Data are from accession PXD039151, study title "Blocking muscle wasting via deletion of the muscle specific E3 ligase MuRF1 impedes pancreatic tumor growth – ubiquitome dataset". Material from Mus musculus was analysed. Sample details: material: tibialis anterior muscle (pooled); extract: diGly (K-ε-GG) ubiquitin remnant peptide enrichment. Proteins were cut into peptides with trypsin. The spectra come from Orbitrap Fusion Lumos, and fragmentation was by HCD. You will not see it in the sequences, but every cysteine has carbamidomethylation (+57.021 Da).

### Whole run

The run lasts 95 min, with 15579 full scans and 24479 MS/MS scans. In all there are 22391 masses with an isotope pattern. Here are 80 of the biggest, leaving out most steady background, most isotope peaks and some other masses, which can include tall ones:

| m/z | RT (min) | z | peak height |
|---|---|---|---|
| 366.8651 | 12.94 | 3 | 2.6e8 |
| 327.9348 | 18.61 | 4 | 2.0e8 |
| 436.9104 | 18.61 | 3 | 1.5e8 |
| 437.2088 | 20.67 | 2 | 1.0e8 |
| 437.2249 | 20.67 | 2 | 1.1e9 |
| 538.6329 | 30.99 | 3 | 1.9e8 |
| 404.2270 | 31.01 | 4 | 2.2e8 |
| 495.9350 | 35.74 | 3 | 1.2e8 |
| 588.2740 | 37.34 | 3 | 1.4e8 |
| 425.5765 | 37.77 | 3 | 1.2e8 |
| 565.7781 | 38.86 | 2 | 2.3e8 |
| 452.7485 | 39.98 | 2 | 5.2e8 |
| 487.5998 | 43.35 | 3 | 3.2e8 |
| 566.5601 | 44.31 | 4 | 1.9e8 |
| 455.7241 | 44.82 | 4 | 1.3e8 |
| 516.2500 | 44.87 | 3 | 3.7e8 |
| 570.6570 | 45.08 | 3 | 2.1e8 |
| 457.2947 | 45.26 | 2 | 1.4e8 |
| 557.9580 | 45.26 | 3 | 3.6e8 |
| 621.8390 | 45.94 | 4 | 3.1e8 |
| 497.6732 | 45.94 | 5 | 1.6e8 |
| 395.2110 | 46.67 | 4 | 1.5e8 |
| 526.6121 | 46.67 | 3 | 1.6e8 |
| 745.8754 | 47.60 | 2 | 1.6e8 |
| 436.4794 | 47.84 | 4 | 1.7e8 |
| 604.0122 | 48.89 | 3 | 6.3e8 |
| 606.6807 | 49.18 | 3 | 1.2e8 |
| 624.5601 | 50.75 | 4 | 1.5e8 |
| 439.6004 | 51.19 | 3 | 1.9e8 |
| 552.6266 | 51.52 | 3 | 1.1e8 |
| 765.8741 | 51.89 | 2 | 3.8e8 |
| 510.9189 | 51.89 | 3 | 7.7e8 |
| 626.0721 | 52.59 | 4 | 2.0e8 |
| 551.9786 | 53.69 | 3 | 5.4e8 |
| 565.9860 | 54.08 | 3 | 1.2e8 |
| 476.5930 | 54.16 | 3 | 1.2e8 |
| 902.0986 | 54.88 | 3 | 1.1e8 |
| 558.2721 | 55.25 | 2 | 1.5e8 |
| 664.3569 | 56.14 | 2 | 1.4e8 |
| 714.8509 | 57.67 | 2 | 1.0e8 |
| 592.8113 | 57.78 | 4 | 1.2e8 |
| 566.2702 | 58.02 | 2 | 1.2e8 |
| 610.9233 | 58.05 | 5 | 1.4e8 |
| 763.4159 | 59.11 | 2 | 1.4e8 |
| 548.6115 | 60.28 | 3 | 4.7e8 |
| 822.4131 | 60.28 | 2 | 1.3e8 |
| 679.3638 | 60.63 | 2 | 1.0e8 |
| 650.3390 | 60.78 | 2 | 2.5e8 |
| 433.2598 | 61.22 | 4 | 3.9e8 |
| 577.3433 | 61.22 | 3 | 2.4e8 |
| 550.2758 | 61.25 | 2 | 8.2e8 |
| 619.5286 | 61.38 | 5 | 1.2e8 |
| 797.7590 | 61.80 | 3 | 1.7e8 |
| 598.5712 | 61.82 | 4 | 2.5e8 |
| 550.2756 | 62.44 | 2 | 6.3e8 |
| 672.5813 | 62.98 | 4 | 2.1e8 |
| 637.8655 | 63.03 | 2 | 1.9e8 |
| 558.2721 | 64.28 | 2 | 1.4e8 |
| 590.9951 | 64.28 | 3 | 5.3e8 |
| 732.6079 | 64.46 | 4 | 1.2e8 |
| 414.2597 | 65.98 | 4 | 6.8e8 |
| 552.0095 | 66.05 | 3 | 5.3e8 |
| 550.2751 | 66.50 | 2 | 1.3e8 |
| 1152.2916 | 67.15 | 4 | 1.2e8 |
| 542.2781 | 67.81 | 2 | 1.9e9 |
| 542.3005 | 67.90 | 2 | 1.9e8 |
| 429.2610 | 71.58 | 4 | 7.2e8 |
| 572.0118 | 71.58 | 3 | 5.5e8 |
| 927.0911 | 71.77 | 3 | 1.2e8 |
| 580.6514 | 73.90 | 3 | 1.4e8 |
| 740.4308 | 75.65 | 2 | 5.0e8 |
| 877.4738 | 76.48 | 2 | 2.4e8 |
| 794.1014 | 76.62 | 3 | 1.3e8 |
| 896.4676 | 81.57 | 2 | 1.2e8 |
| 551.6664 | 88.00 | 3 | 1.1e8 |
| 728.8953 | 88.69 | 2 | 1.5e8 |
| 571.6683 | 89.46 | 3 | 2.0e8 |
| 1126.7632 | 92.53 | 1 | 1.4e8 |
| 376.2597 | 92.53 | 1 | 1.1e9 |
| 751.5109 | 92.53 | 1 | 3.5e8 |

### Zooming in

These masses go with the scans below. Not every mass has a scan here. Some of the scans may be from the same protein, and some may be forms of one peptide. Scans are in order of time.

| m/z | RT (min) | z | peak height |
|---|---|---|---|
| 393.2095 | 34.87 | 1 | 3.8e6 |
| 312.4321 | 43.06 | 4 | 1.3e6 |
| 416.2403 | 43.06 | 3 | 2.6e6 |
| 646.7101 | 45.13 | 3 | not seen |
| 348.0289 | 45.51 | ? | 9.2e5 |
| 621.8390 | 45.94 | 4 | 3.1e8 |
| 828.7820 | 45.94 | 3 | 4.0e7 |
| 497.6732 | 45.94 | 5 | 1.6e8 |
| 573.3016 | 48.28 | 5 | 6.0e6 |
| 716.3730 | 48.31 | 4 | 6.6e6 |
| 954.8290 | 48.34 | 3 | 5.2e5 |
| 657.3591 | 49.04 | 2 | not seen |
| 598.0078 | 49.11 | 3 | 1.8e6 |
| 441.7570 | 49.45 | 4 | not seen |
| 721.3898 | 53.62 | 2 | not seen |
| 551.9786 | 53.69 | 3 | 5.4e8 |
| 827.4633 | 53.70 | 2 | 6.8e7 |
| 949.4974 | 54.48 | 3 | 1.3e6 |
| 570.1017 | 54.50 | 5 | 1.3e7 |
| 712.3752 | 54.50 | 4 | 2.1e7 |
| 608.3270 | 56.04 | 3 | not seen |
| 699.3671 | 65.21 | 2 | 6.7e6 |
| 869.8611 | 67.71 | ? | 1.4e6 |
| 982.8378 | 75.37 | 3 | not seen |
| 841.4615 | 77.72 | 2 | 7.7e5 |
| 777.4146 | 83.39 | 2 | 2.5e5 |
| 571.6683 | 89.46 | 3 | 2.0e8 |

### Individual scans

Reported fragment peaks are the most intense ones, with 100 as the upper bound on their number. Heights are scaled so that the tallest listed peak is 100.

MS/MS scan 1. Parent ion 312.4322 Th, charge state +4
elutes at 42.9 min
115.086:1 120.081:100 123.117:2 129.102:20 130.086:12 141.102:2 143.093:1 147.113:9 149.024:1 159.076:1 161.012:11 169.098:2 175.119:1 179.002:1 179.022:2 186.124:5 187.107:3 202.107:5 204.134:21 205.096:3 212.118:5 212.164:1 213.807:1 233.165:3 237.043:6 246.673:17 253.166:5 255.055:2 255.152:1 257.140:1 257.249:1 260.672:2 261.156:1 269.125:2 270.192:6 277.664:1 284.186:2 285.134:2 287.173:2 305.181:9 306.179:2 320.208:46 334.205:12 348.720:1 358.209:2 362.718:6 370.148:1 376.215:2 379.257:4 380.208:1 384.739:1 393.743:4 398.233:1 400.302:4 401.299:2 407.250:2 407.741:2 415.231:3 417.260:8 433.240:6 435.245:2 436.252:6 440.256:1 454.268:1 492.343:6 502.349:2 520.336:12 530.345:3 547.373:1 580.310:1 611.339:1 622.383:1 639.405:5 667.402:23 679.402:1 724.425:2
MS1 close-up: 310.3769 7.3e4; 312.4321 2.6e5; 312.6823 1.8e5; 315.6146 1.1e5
Ions assigned:
- imm(F), 120.081
- y1-H2O, 129.102
- y1-NH3, 130.086
- y1, 147.113
- int. TG, 159.076
- y2-H2O, 186.124
- y2-NH3, 187.107
- y2, 204.134
- int. FG, 205.096
- a2, 233.165
- int. HF-CO, 257.140
- b2, 261.156
- int. IR, 270.192
- int. HF, 285.134
- y3-H2O, 287.173
- y3, 305.181
- b5++, 334.205
- y4-H2O, 358.209
- y4, 376.215
- int. RIH, 407.250
- b6++, 407.741
- y5-H2O, 415.231
- b3, 417.260
- y5, 433.240
- b7++, 436.252
- a4, 502.349
- int. IRIH, 520.336
- b4, 530.345
- y6, 580.310
- a5, 639.405
- b5, 667.402
Peptide: FIRIHFGATGK (prob. 0.99)
From: Myosin-4 (Myh4, Q5SX39) (or a close relative)

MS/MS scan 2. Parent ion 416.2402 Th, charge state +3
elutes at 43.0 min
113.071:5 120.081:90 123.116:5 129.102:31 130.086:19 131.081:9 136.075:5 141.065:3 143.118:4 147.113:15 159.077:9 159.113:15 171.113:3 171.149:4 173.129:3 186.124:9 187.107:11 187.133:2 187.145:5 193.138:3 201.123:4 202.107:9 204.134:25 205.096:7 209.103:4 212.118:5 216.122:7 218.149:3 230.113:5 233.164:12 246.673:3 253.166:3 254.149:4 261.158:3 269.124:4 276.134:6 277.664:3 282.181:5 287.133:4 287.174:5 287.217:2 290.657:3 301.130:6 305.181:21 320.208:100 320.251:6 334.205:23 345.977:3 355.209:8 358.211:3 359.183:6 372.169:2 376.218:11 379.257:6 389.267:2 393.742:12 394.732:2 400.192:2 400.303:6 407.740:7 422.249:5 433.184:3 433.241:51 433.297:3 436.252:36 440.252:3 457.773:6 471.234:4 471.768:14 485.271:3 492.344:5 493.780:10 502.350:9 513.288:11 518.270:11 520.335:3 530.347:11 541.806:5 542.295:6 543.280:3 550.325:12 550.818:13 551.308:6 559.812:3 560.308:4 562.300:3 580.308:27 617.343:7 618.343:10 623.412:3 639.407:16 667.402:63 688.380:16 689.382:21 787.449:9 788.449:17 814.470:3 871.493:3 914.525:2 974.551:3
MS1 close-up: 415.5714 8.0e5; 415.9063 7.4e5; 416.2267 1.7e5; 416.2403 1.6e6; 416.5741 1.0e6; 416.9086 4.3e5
Same neutral mass as scan 1, at another charge and at about the same time. The peaks in common include scan 1's b6++, b7++, y1, y2, y3, y4, y5 and y6.
Ions assigned:
- imm(F), 120.081
- y1-H2O, 129.102
- y1-NH3, 130.086
- y1, 147.113
- y2-H2O, 186.124
- y2-NH3, 187.107
- y2, 204.134
- int. FG, 205.096
- int. GAT, 230.113
- a2, 233.164
- b2, 261.158
- int. FGA, 276.134
- int. GATG, 287.133
- y3-H2O, 287.174
- y6++, 290.657
- y3, 305.181
- b5++, 334.205
- y4-H2O, 358.211
- y7++, 359.183
- y4, 376.218
- a3, 389.267
- b6++, 407.740
- y5, 433.241
- b7++, 436.252
- b8++, 471.768
- y9-NH3++, 485.271
- y9++, 493.780
- a4, 502.350
- b9-H2O++, 513.288
- int. IRIH, 520.335
- b4, 530.347
- b10-NH3++, 542.295
- y10++, 550.325
- y6-H2O, 562.300
- y6, 580.308
- a5, 639.407
- b5, 667.402
- b6, 814.470
- b7, 871.493
Peptide: FIRIHFGATGK (prob. 0.99)
From: Myosin-4 (Myh4, Q5SX39) (or a close relative)
Likely interfering peptide: GTLSVVAVYHAK, 3+, precursor 415.57. Ions: b2 159.077, y2 218.149, y3 355.209, y4 518.270, y5 617.343, y6 688.380, y7 787.449

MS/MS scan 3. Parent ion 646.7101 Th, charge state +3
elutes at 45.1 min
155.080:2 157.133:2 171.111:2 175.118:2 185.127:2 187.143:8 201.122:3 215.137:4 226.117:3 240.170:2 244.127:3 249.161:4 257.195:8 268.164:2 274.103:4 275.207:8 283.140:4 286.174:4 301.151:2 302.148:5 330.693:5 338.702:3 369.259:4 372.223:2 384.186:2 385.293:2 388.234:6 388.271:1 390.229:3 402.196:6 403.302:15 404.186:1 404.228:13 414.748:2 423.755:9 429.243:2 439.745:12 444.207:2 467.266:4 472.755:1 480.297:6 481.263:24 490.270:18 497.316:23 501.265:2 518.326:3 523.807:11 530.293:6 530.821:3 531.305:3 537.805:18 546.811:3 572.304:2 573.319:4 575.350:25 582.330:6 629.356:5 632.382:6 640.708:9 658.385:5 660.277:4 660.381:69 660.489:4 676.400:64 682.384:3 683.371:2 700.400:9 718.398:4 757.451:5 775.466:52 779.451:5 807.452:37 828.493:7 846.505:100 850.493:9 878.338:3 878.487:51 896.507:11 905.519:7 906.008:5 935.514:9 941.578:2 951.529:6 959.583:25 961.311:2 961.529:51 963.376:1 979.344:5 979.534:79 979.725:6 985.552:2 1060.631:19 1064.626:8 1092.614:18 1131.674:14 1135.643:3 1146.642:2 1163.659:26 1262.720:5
Ions assigned:
- int. IA-CO, 157.133
- int. AV, 171.111
- int. IA, 185.127
- int. TI-CO, 187.143
- int. VT, 201.122
- int. TI, 215.137
- int. DK, 244.127
- b4++, 249.161
- y2-H2O, 257.195
- int. ATI-H2O, 268.164
- int. TGD, 274.103
- y2, 275.207
- int. ATI, 286.174
- int. GDK, 301.151
- b5++, 330.693
- y6++, 338.702
- b3, 369.259
- int. DKK, 372.223
- y3-H2O, 385.293
- y7++, 388.234
- int. TGDK, 402.196
- y3, 403.302
- b6++, 404.228
- y8-H2O++, 414.748
- y8++, 423.755
- int. GDKK, 429.243
- b7++, 439.745
- y9++, 480.297
- b8-H2O++, 481.263
- b8++, 490.270
- b4, 497.316
- y4, 518.326
- y10++, 530.821
- b9-H2O++, 537.805
- b9++, 546.811
- b10-H2O++, 573.319
- y5, 575.350
- b10++, 582.330
- a5, 632.382
- precursor-H2O+++, 640.708
- y6-H2O, 658.385
- b5, 660.381
- y6, 676.400
- b12++, 682.384
- y7-H2O, 757.451
- y7, 775.466
- a6, 779.451
- b6, 807.452
- y8-H2O, 828.493
- y8, 846.505
- a7, 850.493
- b7, 878.487
- b16++, 896.507
- y9-H2O, 941.578
- y9, 959.583
- b8-H2O, 961.529
- b8, 979.534
- y10, 1060.631
- a9, 1064.626
- b9, 1092.614
- y11, 1131.674
- b10, 1163.659
- b11, 1262.720
Peptide: RVIQYFATIAVTGDKKK (prob. 0.99)
From: Myosin-4 (Myh4, Q5SX39) (or a close relative)

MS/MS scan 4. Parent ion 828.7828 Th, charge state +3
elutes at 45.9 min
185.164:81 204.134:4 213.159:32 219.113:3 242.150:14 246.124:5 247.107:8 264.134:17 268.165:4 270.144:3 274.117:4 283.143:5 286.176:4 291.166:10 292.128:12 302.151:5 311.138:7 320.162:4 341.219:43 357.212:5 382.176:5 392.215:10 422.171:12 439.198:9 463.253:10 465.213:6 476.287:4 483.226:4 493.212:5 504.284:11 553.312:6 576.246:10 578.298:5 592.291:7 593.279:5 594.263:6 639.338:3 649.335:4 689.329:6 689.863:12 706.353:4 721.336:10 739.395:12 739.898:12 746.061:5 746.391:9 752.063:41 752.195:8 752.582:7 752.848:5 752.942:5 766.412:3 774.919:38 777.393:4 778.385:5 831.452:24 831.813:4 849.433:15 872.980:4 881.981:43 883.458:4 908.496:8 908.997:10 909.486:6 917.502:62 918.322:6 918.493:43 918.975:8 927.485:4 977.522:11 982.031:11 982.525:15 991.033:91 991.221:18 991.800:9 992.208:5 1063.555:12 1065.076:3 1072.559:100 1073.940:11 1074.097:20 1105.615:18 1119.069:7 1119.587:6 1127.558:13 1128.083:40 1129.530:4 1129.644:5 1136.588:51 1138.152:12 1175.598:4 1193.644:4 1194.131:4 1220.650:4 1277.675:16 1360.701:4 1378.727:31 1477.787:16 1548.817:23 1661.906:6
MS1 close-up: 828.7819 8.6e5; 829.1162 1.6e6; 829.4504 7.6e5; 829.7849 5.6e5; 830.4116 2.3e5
Ions assigned:
- a2, 185.164
- y2, 204.134
- b2, 213.159
- int. FA, 219.113
- int. IQ, 242.150
- int. QY-CO, 264.134
- int. ATI-H2O, 268.165
- int. YF-CO, 283.143
- int. ATI, 286.176
- y3, 291.166
- int. QY, 292.128
- int. FAT-H2O, 302.151
- int. YF, 311.138
- int. FAT, 320.162
- b3, 341.219
- int. ATIA, 357.212
- int. YFA, 382.176
- y4, 392.215
- int. QYF, 439.198
- y5, 463.253
- a4, 476.287
- int. YFAT, 483.226
- b4, 504.284
- y10++, 553.312
- y6, 592.291
- y12++, 639.338
- y13++, 689.863
- y7, 721.336
- y14++, 739.395
- y14++ isotope, 739.898
- y15-NH3++, 766.412
- y15++, 774.919
- y16++, 831.452
- y8, 849.433
- y17-H2O++, 872.980
- y17++, 881.981
- y18-H2O++, 908.496
- y18-NH3++, 908.997
- y18++, 917.502
- b8-H2O, 918.493
- y9, 977.522
- y19-H2O++, 982.031
- y19-NH3++, 982.525
- y19++, 991.033
- y20-H2O++, 1063.555
- y20++, 1072.559
- y10, 1105.615
- y21-NH3++, 1128.083
- y21++, 1136.588
- y11, 1220.650
- y12, 1277.675
- y13-H2O, 1360.701
- y13, 1378.727
- y14, 1477.787
- y15, 1548.817
- y16, 1661.906
Peptide: VIQYFATIAVTGDKKKEEATSGK (prob. 0.99)
From: Myosin-4 (Myh4, Q5SX39) (or a close relative)

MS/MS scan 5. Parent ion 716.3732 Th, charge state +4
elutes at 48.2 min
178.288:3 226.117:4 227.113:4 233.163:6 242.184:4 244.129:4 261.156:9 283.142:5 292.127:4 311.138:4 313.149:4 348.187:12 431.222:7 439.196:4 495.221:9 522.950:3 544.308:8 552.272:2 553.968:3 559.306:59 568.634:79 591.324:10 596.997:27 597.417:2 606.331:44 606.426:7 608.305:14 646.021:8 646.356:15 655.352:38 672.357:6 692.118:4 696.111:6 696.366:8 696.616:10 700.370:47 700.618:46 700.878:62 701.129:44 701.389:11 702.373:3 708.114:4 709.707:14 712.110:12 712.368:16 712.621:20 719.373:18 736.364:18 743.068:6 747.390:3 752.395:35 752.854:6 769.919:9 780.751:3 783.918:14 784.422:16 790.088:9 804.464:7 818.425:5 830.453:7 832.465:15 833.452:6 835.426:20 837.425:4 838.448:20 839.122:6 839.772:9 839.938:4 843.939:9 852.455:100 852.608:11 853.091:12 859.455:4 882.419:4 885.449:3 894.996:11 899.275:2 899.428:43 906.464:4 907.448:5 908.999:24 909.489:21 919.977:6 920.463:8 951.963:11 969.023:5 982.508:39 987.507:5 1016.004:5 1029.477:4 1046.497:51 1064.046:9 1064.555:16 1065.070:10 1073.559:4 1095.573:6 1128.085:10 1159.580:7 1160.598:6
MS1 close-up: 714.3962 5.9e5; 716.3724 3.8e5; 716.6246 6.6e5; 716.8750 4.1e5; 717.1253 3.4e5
Ions assigned:
- b2-NH3, 227.113
- int. LK, 242.184
- y2-NH3, 244.129
- y2, 261.156
- int. FY-CO, 283.142
- int. YQ, 292.127
- int. FY, 311.138
- y3, 348.187
- y4-CH4SO, 431.222
- int. FYQ, 439.196
- y4, 495.221
- b13+++, 522.950
- y5-CH4SO, 544.308
- b14+++, 568.634
- b5, 591.324
- b15+++, 606.331
- y5, 608.305
- b16+++, 655.352
- precursor-CH4SO++++, 700.370
- precursor-CH4SO++++ isotope, 700.618
- b17+++, 709.707
- precursor-NH3++++, 712.110
- y6, 736.364
- b18+++, 752.395
- b13++, 783.918
- b13++ isotope, 784.422
- b19+++, 790.088
- b7, 832.465
- y7-CH4SO, 835.426
- b14-NH3++, 843.939
- b14++, 852.455
- y7, 899.428
- b15++, 908.999
- y15++, 951.963
- y16++, 1016.004
- y8-NH3, 1029.477
- y8, 1046.497
- b18++, 1128.085
- y9, 1159.580
Peptide: SRVTFQLKAERSYHIFYQIM[Oxidation]SNK (prob. 0.99)
From: Myosin-4 (Myh4, Q5SX39) (or a close relative)

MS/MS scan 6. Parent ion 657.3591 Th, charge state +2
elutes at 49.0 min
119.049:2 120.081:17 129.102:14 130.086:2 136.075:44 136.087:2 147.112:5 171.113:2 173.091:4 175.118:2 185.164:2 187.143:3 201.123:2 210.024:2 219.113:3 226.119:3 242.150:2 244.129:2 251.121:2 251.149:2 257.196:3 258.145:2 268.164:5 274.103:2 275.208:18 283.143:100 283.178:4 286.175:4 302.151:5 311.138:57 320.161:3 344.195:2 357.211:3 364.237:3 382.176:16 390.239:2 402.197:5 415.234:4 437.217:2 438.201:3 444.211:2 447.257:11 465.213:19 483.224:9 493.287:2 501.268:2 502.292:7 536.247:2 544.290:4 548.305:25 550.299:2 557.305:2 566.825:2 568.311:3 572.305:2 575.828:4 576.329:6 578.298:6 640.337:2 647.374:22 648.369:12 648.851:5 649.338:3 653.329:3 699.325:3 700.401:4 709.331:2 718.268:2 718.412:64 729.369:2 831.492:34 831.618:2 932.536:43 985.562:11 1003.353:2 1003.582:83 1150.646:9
Ions assigned:
- imm(F), 120.081
- y1-H2O, 129.102
- y1-NH3, 130.086
- imm(Y), 136.075
- y1, 147.112
- int. AV, 171.113
- int. AT, 173.091
- int. VT, 201.123
- int. FA, 219.113
- int. DK, 244.129
- y2-H2O, 257.196
- int. VTG, 258.145
- int. ATI-H2O, 268.164
- int. TGD, 274.103
- y2, 275.208
- a2, 283.143
- int. ATI, 286.175
- int. FAT-H2O, 302.151
- b2, 311.138
- int. FAT, 320.161
- int. ATIA, 357.211
- b3, 382.176
- y3, 390.239
- int. TGDK, 402.197
- y4, 447.257
- b4-H2O, 465.213
- b4, 483.224
- y10-H2O++, 493.287
- y10++, 502.292
- y5, 548.305
- y11-H2O++, 566.825
- y11++, 575.828
- y11++ isotope, 576.329
- b5-H2O, 578.298
- y6, 647.374
- precursor-NH3++, 648.851
- b6-H2O, 649.338
- y7-H2O, 700.401
- y7, 718.412
- y8, 831.492
- y9, 932.536
- y10-H2O, 985.562
- y10, 1003.582
- y11, 1150.646
Peptide: YFATIAVTGDKK (prob. 0.99)
From: Myosin-4 (Myh4, Q5SX39) (or a close relative)

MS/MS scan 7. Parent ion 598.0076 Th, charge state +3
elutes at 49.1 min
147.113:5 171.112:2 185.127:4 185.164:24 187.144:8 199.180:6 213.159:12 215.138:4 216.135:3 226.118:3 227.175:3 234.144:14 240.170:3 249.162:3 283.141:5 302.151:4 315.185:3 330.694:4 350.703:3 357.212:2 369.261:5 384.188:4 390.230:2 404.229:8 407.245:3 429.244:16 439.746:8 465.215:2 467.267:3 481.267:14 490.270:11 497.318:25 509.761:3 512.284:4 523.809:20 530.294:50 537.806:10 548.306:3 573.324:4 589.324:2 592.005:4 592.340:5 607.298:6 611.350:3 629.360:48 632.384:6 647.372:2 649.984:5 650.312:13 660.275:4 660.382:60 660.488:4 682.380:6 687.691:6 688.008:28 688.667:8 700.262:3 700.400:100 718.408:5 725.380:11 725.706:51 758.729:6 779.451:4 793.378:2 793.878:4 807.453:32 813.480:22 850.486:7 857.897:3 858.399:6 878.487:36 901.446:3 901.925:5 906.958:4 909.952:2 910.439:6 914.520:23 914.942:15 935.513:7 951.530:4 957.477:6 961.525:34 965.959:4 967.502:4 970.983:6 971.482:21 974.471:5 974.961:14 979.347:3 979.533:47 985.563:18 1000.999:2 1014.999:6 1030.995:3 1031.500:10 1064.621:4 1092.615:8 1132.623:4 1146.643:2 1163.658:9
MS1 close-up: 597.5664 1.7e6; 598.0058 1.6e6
Ions assigned: none made
Peptide: not identified

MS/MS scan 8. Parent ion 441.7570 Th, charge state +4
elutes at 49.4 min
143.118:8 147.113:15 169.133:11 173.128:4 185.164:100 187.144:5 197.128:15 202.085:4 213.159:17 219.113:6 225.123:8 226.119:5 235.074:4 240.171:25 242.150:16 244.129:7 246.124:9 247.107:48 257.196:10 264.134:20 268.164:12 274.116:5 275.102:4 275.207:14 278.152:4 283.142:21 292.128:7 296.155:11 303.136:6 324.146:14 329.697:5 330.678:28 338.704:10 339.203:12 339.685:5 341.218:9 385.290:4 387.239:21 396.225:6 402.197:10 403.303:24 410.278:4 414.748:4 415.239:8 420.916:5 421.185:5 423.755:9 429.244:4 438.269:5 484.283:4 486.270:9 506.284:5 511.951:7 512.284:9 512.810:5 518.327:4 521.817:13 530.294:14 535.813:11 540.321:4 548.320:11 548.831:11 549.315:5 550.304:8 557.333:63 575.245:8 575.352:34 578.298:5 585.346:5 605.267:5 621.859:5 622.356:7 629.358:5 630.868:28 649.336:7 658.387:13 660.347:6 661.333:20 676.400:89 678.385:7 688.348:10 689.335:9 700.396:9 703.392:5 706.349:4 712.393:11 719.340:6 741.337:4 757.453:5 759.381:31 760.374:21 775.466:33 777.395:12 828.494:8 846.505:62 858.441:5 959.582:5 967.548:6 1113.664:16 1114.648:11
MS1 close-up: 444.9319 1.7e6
Against scan 3, the neutral mass is about 174.11 Da lighter. Shared peaks include scan 3's y4, y5, y6, y6++, y7, y8, y8++ and y9.
Ions assigned:
- y1, 147.113
- int. T[Dehydrated]I-CO, 169.133
- a2, 185.164
- int. T[Dehydrated]I, 197.128
- b2, 213.159
- int. FA, 219.113
- int. IQ, 242.150
- int. DK, 244.129
- y2-H2O, 257.196
- int. QY-CO, 264.134
- int. AT[Dehydrated]I, 268.164
- y2, 275.207
- int. QY, 292.128
- y6-H2O++, 329.697
- y6++, 338.704
- int. AT[Dehydrated]IA, 339.203
- b3, 341.218
- y3-H2O, 385.290
- int. TGDK, 402.197
- y3, 403.303
- y8-H2O++, 414.748
- y8-NH3++, 415.239
- y12+++, 420.916
- y8++, 423.755
- int. GDKK, 429.244
- b4-H2O, 486.270
- y10-H2O++, 512.810
- y4, 518.327
- y10++, 521.817
- y11-H2O++, 548.320
- y11-NH3++, 548.831
- y11++, 557.333
- y5, 575.352
- y12-H2O++, 621.859
- y12-NH3++, 622.356
- y12++, 630.868
- y6-H2O, 658.387
- y6, 676.400
- y13-H2O++, 703.392
- y13++, 712.393
- y7-H2O, 757.453
- y7, 775.466
- y8-H2O, 828.494
- y8, 846.505
- y9, 959.582
- y11, 1113.664
Peptide: VIQYFAT[Dehydrated]IAVTGDKKK (prob. 0.90)
From: Myosin-4 (Myh4, Q5SX39) (or a close relative)

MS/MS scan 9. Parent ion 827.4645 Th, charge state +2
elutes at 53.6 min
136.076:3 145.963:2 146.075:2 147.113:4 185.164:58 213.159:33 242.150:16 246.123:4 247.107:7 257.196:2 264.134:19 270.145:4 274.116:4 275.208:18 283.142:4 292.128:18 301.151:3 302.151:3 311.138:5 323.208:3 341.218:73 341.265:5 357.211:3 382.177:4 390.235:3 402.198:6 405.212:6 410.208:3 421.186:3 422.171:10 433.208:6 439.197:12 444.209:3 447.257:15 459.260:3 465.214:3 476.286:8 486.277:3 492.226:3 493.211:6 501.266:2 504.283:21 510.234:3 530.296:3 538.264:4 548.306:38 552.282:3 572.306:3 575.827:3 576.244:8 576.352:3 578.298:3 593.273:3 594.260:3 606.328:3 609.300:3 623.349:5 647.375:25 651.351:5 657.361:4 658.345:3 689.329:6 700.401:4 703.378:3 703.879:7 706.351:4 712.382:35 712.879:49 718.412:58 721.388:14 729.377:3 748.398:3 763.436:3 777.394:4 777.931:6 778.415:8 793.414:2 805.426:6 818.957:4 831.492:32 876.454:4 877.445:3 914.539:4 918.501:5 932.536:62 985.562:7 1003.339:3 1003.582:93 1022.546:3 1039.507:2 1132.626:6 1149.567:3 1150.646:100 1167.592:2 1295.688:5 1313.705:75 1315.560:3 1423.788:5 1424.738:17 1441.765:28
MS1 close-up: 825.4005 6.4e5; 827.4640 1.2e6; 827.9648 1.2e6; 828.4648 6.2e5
Against scan 6, this peptide measures about 340.21 Da heavier. The peaks in common include scan 6's y5, y6, y7, y8, y9, y10, y11 and y11++. Moved by the same mass: scan 6's b2 to 651.351 (b5 here).
Ions assigned:
- imm(Y), 136.076
- y1, 147.113
- a2, 185.164
- b2, 213.159
- int. IQ, 242.150
- y2-H2O, 257.196
- int. QY-CO, 264.134
- y2, 275.208
- int. YF-CO, 283.142
- int. QY, 292.128
- int. GDK, 301.151
- int. YF, 311.138
- b3-H2O, 323.208
- b3, 341.218
- int. ATIA, 357.211
- int. YFA, 382.177
- y3, 390.235
- int. TGDK, 402.198
- int. IQY, 405.212
- int. QYF, 439.197
- y4, 447.257
- a4, 476.286
- b4-H2O, 486.277
- b4, 504.283
- int. QYFA, 510.234
- y5-H2O, 530.296
- y5, 548.306
- int. IQYF, 552.282
- y11++, 575.827
- y6, 647.375
- b5, 651.351
- y12++, 657.361
- y7-H2O, 700.401
- y13-H2O++, 712.382
- y13-NH3++, 712.879
- y7, 718.412
- y13++, 721.388
- y14++, 777.931
- b7-H2O, 805.426
- precursor-NH3++, 818.957
- y8, 831.492
- y9-H2O, 914.539
- b8-H2O, 918.501
- y9, 932.536
- y10-H2O, 985.562
- y10, 1003.582
- y11-H2O, 1132.626
- y11, 1150.646
- y12-H2O, 1295.688
- y12, 1313.705
- y13-NH3, 1424.738
- y13, 1441.765
Peptide: VIQYFATIAVTGDKK (prob. 0.99)
From: Myosin-4 (Myh4, Q5SX39) (or a close relative)

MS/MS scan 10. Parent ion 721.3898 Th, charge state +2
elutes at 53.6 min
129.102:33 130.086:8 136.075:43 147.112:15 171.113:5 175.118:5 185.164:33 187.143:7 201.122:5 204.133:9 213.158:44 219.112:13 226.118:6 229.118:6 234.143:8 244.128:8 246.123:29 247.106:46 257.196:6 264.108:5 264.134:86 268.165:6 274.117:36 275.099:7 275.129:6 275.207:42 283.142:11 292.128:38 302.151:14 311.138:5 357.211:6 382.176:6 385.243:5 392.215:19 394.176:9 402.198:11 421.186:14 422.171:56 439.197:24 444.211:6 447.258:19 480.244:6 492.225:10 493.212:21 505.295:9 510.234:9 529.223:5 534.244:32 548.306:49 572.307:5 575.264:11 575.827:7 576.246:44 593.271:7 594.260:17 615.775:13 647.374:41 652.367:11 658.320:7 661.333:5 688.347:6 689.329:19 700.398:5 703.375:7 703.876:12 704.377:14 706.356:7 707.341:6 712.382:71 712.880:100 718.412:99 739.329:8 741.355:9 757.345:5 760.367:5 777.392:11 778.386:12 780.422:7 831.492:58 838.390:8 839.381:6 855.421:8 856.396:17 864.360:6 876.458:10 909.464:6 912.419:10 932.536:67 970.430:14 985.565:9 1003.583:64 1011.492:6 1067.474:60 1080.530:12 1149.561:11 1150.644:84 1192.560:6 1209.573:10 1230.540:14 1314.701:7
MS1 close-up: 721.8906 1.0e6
Relative to scan 6, the neutral mass is about 128.06 Da heavier. The peaks in common include that scan's y5, y6, y7, y8, y9, y10, y11 and y11++. Shifted by that mass: that scan's b2 to 439.197 (b3 here), b3 to 510.234 (b4 here).
Ions assigned:
- y1-H2O, 129.102
- y1-NH3, 130.086
- imm(Y), 136.075
- y1, 147.112
- int. AV, 171.113
- int. VT, 201.122
- int. FA, 219.112
- int. DK, 244.128
- y2-H2O, 257.196
- a2, 264.134
- b2-H2O, 274.117
- b2-NH3, 275.099
- y2, 275.207
- int. YF-CO, 283.142
- b2, 292.128
- int. YF, 311.138
- int. ATIA, 357.211
- int. YFA, 382.176
- int. TIAV, 385.243
- int. TGDK, 402.198
- b3-H2O, 421.186
- b3-NH3, 422.171
- b3, 439.197
- y4, 447.258
- b4-H2O, 492.225
- b4-NH3, 493.212
- b4, 510.234
- y5, 548.306
- y11++, 575.827
- b5-H2O, 593.271
- b5-NH3, 594.260
- y6, 647.374
- y7-H2O, 700.398
- b6-H2O, 706.356
- b6-NH3, 707.341
- precursor-H2O++, 712.382
- precursor-NH3++, 712.880
- y7, 718.412
- b7-H2O, 777.392
- b7-NH3, 778.386
- y8, 831.492
- b8-H2O, 876.458
- y9, 932.536
- y10-H2O, 985.565
- y10, 1003.583
- b11-H2O, 1149.561
- y11, 1150.644
Peptide: QYFATIAVTGDKK (prob. 0.99)
From: Myosin-4 (Myh4, Q5SX39) (or a close relative)

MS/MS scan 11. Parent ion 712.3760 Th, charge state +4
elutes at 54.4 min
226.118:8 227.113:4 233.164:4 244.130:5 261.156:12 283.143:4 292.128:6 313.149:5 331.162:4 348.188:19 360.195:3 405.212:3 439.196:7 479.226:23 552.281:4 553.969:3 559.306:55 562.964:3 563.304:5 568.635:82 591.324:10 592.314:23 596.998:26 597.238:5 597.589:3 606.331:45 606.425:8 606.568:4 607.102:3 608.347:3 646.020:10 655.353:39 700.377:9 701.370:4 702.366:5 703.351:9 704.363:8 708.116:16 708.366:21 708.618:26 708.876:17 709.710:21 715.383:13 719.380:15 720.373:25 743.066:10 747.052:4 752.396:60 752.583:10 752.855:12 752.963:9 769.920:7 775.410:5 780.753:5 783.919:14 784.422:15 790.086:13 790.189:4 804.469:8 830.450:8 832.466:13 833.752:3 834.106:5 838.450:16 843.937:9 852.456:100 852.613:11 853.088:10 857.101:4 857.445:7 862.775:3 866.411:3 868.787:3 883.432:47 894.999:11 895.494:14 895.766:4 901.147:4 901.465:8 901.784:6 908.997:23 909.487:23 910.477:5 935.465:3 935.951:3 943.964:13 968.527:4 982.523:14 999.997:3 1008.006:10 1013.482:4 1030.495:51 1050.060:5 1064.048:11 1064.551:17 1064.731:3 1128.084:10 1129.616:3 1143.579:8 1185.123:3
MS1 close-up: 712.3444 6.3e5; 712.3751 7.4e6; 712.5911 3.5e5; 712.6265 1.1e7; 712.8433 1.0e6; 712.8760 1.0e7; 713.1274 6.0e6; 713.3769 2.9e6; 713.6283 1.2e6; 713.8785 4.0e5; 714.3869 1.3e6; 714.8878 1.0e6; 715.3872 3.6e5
Against scan 5, the neutral mass is about 15.99 Da lighter. Shared peaks include scan 5's b15+++, b16+++, b17+++, b18++, b18+++, b19+++, y2 and y3. Moved by the same mass: scan 5's y4 to 479.226, y5 to 592.314, y6 to 720.373, y7 to 883.432, y8 to 1030.495.
Ions assigned:
- b2-NH3, 227.113
- y2-NH3, 244.130
- y2, 261.156
- int. YQ, 292.128
- y3-NH3, 331.162
- y3, 348.188
- b6++, 360.195
- int. YQI, 405.212
- int. FYQ, 439.196
- y4, 479.226
- int. IFYQ, 552.281
- b14+++, 568.635
- b5, 591.324
- y5, 592.314
- b15+++, 606.331
- b16+++, 655.353
- b6-H2O, 701.370
- b6-NH3, 702.366
- y6-NH3, 703.351
- precursor-NH3++++, 708.116
- precursor-NH3++++ isotope, 708.366
- precursor-NH3++++ 2nd isotope, 708.618
- b17+++, 709.710
- b6, 719.380
- y6, 720.373
- b18+++, 752.396
- b13-NH3++, 775.410
- b13++, 783.919
- b13++ isotope, 784.422
- b19+++, 790.086
- a7, 804.469
- b7, 832.466
- y13++, 843.937
- b14++, 852.456
- b21+++, 862.775
- y7-NH3, 866.411
- y7, 883.432
- b15++, 908.997
- y15-NH3++, 935.465
- y15++, 943.964
- b16++, 982.523
- y16++, 1008.006
- y8-NH3, 1013.482
- y8, 1030.495
- b17++, 1064.048
- y17++, 1064.551
- b18++, 1128.084
- y9, 1143.579
Peptide: SRVTFQLKAERSYHIFYQIMSNK (prob. 0.99)
From: Myosin-4 (Myh4, Q5SX39) (or a close relative)

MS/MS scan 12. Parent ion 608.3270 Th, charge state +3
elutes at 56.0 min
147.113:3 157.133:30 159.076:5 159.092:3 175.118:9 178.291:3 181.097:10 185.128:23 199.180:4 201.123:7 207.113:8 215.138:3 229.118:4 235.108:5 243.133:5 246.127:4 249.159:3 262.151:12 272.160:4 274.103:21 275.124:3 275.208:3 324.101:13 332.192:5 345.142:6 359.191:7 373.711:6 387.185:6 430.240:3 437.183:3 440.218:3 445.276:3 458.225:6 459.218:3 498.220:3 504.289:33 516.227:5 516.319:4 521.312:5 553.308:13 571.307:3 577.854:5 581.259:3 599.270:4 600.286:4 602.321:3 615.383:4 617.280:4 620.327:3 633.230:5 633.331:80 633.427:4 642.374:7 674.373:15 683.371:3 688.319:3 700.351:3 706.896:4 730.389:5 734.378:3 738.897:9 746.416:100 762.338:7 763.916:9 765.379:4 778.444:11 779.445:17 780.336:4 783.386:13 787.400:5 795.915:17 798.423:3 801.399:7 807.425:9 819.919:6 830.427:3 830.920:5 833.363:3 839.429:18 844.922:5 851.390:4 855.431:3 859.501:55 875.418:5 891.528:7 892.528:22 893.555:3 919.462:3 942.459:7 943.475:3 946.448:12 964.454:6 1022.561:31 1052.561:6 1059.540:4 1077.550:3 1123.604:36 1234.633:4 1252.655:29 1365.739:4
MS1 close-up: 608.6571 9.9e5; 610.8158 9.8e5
Ions assigned:
- a2, 157.133
- int. AS, 159.076
- y1, 175.118
- b2, 185.128
- int. DI-CO, 201.123
- int. IE-CO, 215.138
- int. DI, 229.118
- int. IE, 243.133
- y2, 262.151
- b3, 272.160
- int. SAD, 274.103
- int. ASAD, 345.142
- y5++, 373.711
- int. SADI, 387.185
- b5-H2O, 440.218
- b5, 458.225
- int. EK[GG]S, 459.218
- y3, 504.289
- b6, 571.307
- precursor-H2O+++, 602.321
- y4, 633.331
- y10-H2O++, 674.373
- y10++, 683.371
- b7, 700.351
- y5, 746.416
- b8-H2O, 783.386
- b8, 801.399
- y13++, 819.919
- y14++, 855.431
- y6, 859.501
- b9-H2O, 946.448
- b9, 964.454
- y7, 1022.561
- b10-H2O, 1059.540
- b10, 1077.550
- y8, 1123.604
- y9-H2O, 1234.633
- y9, 1252.655
- y10, 1365.739
Peptide: LASADIETYLLEK[GG]SR (prob. 0.90)
From: Myosin-4 (Myh4, Q5SX39) (or a close relative)

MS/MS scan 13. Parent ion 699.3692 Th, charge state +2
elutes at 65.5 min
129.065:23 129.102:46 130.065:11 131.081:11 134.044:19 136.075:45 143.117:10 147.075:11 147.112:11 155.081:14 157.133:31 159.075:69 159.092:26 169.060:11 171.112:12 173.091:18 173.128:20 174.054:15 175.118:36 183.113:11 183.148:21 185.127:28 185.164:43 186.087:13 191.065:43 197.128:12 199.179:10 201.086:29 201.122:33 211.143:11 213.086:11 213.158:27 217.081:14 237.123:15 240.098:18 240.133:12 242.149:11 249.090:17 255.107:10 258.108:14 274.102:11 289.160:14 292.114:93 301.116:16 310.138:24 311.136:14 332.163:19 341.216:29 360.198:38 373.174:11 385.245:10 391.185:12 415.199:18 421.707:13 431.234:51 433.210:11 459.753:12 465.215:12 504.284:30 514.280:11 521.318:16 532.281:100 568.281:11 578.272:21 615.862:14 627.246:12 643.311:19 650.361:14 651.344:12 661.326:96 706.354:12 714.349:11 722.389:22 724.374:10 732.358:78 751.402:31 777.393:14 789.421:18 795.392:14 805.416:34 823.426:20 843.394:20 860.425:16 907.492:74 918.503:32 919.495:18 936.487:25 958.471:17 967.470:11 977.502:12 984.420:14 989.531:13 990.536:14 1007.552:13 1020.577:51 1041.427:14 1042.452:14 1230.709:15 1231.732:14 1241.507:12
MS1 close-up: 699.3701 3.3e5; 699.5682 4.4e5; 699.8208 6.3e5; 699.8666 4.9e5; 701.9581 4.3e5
Against scan 9, this peptide measures about 256.19 Da lighter. Shared peaks include that scan's b2, b3, b4 and b5. Moved by the same mass: that scan's y3 to 134.044 (y1 here), y4 to 191.065 (y2 here), y5 to 292.114 (y3 here), y6 to 391.185 (y4 here).
Ions assigned:
- y1, 134.044
- imm(Y), 136.075
- a2, 185.164
- y2, 191.065
- b2, 213.158
- y3-H2O, 274.102
- y3, 292.114
- b3, 341.216
- y4-H2O, 373.174
- int. TIAV, 385.245
- y4, 391.185
- b4, 504.284
- b5, 651.344
- b6, 722.389
- b7-H2O, 805.416
- b7, 823.426
- b8-H2O, 918.503
- b8-NH3, 919.495
- b9-H2O, 989.531
- b9-NH3, 990.536
- b9, 1007.552
Peptide: VIQYFATIAVTGD (prob. 0.99)
From: Myosin-4 (Myh4, Q5SX39) (or a close relative)

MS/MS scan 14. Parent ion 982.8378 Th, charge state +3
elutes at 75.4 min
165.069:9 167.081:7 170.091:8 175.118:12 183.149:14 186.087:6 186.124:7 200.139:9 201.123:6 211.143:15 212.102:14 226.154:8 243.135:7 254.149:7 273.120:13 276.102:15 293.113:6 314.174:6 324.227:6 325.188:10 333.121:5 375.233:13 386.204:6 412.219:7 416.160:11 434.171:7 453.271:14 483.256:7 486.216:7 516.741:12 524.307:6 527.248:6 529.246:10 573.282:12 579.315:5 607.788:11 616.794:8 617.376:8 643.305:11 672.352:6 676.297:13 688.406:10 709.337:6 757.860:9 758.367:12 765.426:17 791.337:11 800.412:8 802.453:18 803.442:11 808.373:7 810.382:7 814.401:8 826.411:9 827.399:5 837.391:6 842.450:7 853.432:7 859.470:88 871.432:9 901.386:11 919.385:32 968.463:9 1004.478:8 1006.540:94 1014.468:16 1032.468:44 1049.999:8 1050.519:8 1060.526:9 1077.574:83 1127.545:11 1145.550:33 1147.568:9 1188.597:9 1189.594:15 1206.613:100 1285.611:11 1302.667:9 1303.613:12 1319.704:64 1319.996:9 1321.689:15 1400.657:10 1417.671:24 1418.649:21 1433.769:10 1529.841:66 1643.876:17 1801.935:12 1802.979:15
Ions assigned:
- y1, 175.118
- int. PL-CO, 183.149
- int. QG, 186.087
- int. IS, 201.123
- int. PL, 211.143
- b2-CH4SO, 212.102
- int. LE, 243.135
- int. SAN, 273.120
- b2, 276.102
- int. PLL, 324.227
- int. NPL, 325.188
- b3, 333.121
- y3, 375.233
- int. ISAN, 386.204
- b4-H2O, 416.160
- b4, 434.171
- int. PLLE, 453.271
- b5-CH4SO, 483.256
- int. LEDQ, 486.216
- int. PLLEA, 524.307
- b5-H2O, 529.246
- y4, 617.376
- b6, 676.297
- y5, 688.406
- y13++, 765.426
- b7, 791.337
- y6, 802.453
- y7-NH3, 842.450
- y7, 859.470
- b8-H2O, 901.386
- b8, 919.385
- b9-CH4SO, 968.463
- y8, 1006.540
- b9-H2O, 1014.468
- b9, 1032.468
- y9, 1077.574
- b10-H2O, 1127.545
- b10, 1145.550
- y10-H2O, 1188.597
- y10-NH3, 1189.594
- y10, 1206.613
- b12-H2O, 1285.611
- y11-NH3, 1302.667
- b12, 1303.613
- y11, 1319.704
- b13-NH3, 1400.657
- b13, 1417.671
- y13, 1529.841
- y14, 1643.876
- y16, 1801.935
Peptide: M[Oxidation]QGTLEDQIISANPLLEAFGNAK[GG]TVR (prob. 0.99)
From: Myosin-4 (Myh4, Q5SX39) (or a close relative)

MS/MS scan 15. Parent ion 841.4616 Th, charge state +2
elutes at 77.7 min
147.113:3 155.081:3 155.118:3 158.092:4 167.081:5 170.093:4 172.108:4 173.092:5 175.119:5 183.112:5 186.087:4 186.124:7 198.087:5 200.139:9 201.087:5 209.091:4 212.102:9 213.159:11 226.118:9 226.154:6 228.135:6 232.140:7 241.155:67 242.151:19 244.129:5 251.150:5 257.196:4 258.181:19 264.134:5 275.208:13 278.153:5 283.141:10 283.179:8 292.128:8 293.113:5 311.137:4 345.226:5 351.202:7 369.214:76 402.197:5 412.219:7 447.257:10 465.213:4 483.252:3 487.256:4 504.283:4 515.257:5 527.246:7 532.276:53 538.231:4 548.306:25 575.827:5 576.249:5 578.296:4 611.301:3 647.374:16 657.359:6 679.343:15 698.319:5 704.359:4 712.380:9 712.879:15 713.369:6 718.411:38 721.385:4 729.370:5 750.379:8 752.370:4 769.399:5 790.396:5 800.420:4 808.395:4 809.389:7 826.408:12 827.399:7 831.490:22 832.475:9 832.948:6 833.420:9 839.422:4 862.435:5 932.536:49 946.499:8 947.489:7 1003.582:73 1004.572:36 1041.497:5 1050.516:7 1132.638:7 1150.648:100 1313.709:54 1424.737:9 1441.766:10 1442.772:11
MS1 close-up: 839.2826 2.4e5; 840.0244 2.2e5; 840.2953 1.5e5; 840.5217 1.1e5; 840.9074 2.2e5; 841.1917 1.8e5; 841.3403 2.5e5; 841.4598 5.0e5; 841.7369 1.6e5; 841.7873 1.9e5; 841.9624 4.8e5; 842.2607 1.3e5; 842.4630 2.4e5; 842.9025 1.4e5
Compared with scan 9, the neutral mass is about 27.99 Da heavier. The peaks in common include scan 9's y9, y10, y11, y11++, y12, y12++, y13 and y13++. Shifted by that mass: scan 9's b2 to 241.155, b3 to 369.214, b4 to 532.276, b5 to 679.343.
Ions assigned:
- y1, 147.113
- int. AT-H2O, 155.081
- int. AT, 173.092
- a2, 213.159
- b2, 241.155
- int. IQ, 242.151
- int. DK, 244.129
- y2-H2O, 257.196
- y2-NH3, 258.181
- int. QY-CO, 264.134
- y2, 275.208
- int. QY, 292.128
- int. YF, 311.137
- b3-H2O, 351.202
- b3, 369.214
- int. TGDK, 402.197
- y4, 447.257
- a4, 504.283
- b4-NH3, 515.257
- b4, 532.276
- y5, 548.306
- y11++, 575.827
- y6, 647.374
- y12++, 657.359
- b5, 679.343
- y13-H2O++, 712.380
- y13-NH3++, 712.879
- y7, 718.411
- y13++, 721.385
- b6, 750.379
- y8, 831.490
- precursor-NH3++, 832.948
- b7-H2O, 833.420
- y9, 932.536
- b8-H2O, 946.499
- b8-NH3, 947.489
- y10, 1003.582
- y11-H2O, 1132.638
- y11, 1150.648
- y12, 1313.709
- y13-NH3, 1424.737
- y13, 1441.766
- y13 isotope, 1442.772
Peptide: [Formyl]-VIQYFATIAVTGDKK (prob. 0.85)
From: Myosin-4 (Myh4, Q5SX39) (or a close relative)

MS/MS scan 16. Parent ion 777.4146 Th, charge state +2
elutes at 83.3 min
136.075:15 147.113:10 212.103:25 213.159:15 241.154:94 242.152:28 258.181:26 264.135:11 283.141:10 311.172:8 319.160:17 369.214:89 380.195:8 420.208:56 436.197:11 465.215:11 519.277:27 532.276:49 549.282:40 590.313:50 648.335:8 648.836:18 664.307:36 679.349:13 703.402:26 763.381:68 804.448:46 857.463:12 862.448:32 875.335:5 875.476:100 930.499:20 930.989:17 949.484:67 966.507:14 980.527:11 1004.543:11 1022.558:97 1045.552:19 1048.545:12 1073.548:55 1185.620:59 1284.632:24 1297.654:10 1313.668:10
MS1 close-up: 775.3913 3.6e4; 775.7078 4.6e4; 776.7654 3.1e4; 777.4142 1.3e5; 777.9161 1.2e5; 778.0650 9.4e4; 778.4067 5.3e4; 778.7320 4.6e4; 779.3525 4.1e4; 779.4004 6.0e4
Relative to scan 15, the neutral mass is about 128.09 Da lighter. The peaks in common include scan 15's b2, b3, b4, b5 and y1. Moved by the same mass: scan 15's y4 to 319.160 (y3 here), y5 to 420.208 (y4 here), y6 to 519.277 (y5 here), y7 to 590.313 (y6 here), y8 to 703.402 (y7 here).
Ions assigned:
- imm(Y), 136.075
- y1, 147.113
- a2, 213.159
- b2, 241.154
- y3, 319.160
- b3, 369.214
- y4, 420.208
- y5, 519.277
- b4, 532.276
- y6, 590.313
- y12-H2O++, 648.335
- y12-NH3++, 648.836
- b5, 679.349
- y7, 703.402
- y8, 804.448
- y9-H2O, 857.463
- y9, 875.476
- y10-H2O, 1004.543
- y10, 1022.558
- y11, 1185.620
- y12, 1313.668
Peptide: [Formyl]-VIQYFATIAVTGDK (prob. 0.90)
From: Myosin-4 (Myh4, Q5SX39) (or a close relative)

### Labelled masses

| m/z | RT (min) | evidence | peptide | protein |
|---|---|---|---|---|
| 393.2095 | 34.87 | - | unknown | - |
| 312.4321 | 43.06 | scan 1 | FIRIHFGATGK | Myh4 (or a close relative) |
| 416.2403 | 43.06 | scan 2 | FIRIHFGATGK | Myh4 (or a close relative) |
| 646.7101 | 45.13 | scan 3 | RVIQYFATIAVTGDKKK | Myh4 (or a close relative) |
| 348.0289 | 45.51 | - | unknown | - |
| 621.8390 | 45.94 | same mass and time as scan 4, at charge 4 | VIQYFATIAVTGDKKKEEATSGK | Myh4 (or a close relative) |
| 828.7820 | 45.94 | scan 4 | VIQYFATIAVTGDKKKEEATSGK | Myh4 (or a close relative) |
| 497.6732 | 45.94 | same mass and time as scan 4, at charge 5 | VIQYFATIAVTGDKKKEEATSGK | Myh4 (or a close relative) |
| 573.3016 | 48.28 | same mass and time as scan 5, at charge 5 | SRVTFQLKAERSYHIFYQIM[Oxidation]SNK | Myh4 (or a close relative) |
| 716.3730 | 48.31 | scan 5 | SRVTFQLKAERSYHIFYQIM[Oxidation]SNK | Myh4 (or a close relative) |
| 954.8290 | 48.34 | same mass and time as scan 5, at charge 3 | SRVTFQLKAERSYHIFYQIM[Oxidation]SNK | Myh4 (or a close relative) |
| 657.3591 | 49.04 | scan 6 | YFATIAVTGDKK | Myh4 (or a close relative) |
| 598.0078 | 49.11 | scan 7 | unknown | - |
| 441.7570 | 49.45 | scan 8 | VIQYFAT[Dehydrated]IAVTGDKKK | Myh4 (or a close relative) |
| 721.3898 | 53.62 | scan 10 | QYFATIAVTGDKK | Myh4 (or a close relative) |
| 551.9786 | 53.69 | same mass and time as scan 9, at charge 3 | VIQYFATIAVTGDKK | Myh4 (or a close relative) |
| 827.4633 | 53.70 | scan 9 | VIQYFATIAVTGDKK | Myh4 (or a close relative) |
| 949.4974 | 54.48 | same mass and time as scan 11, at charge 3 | SRVTFQLKAERSYHIFYQIMSNK | Myh4 (or a close relative) |
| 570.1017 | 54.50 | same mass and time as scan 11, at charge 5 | SRVTFQLKAERSYHIFYQIMSNK | Myh4 (or a close relative) |
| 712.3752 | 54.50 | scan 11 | SRVTFQLKAERSYHIFYQIMSNK | Myh4 (or a close relative) |
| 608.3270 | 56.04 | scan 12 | LASADIETYLLEK[GG]SR | Myh4 (or a close relative) |
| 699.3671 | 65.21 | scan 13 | VIQYFATIAVTGD | Myh4 (or a close relative) |
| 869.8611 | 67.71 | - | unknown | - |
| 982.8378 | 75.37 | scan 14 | M[Oxidation]QGTLEDQIISANPLLEAFGNAK[GG]TVR | Myh4 (or a close relative) |
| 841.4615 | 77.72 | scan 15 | [Formyl]-VIQYFATIAVTGDKK | Myh4 (or a close relative) |
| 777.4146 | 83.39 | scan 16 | [Formyl]-VIQYFATIAVTGDK | Myh4 (or a close relative) |
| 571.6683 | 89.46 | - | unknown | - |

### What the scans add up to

- Scans 1, 2, 3, 4, 5, 6, 8, 9, 10, 11, 12, 13, 14, 15 and 16: 12 peptides of Myosin-4 (Myh4, Q5SX39). These scans cover residues 191-240 and 250-296 of its 1939 residues. Each could also come from a close relative.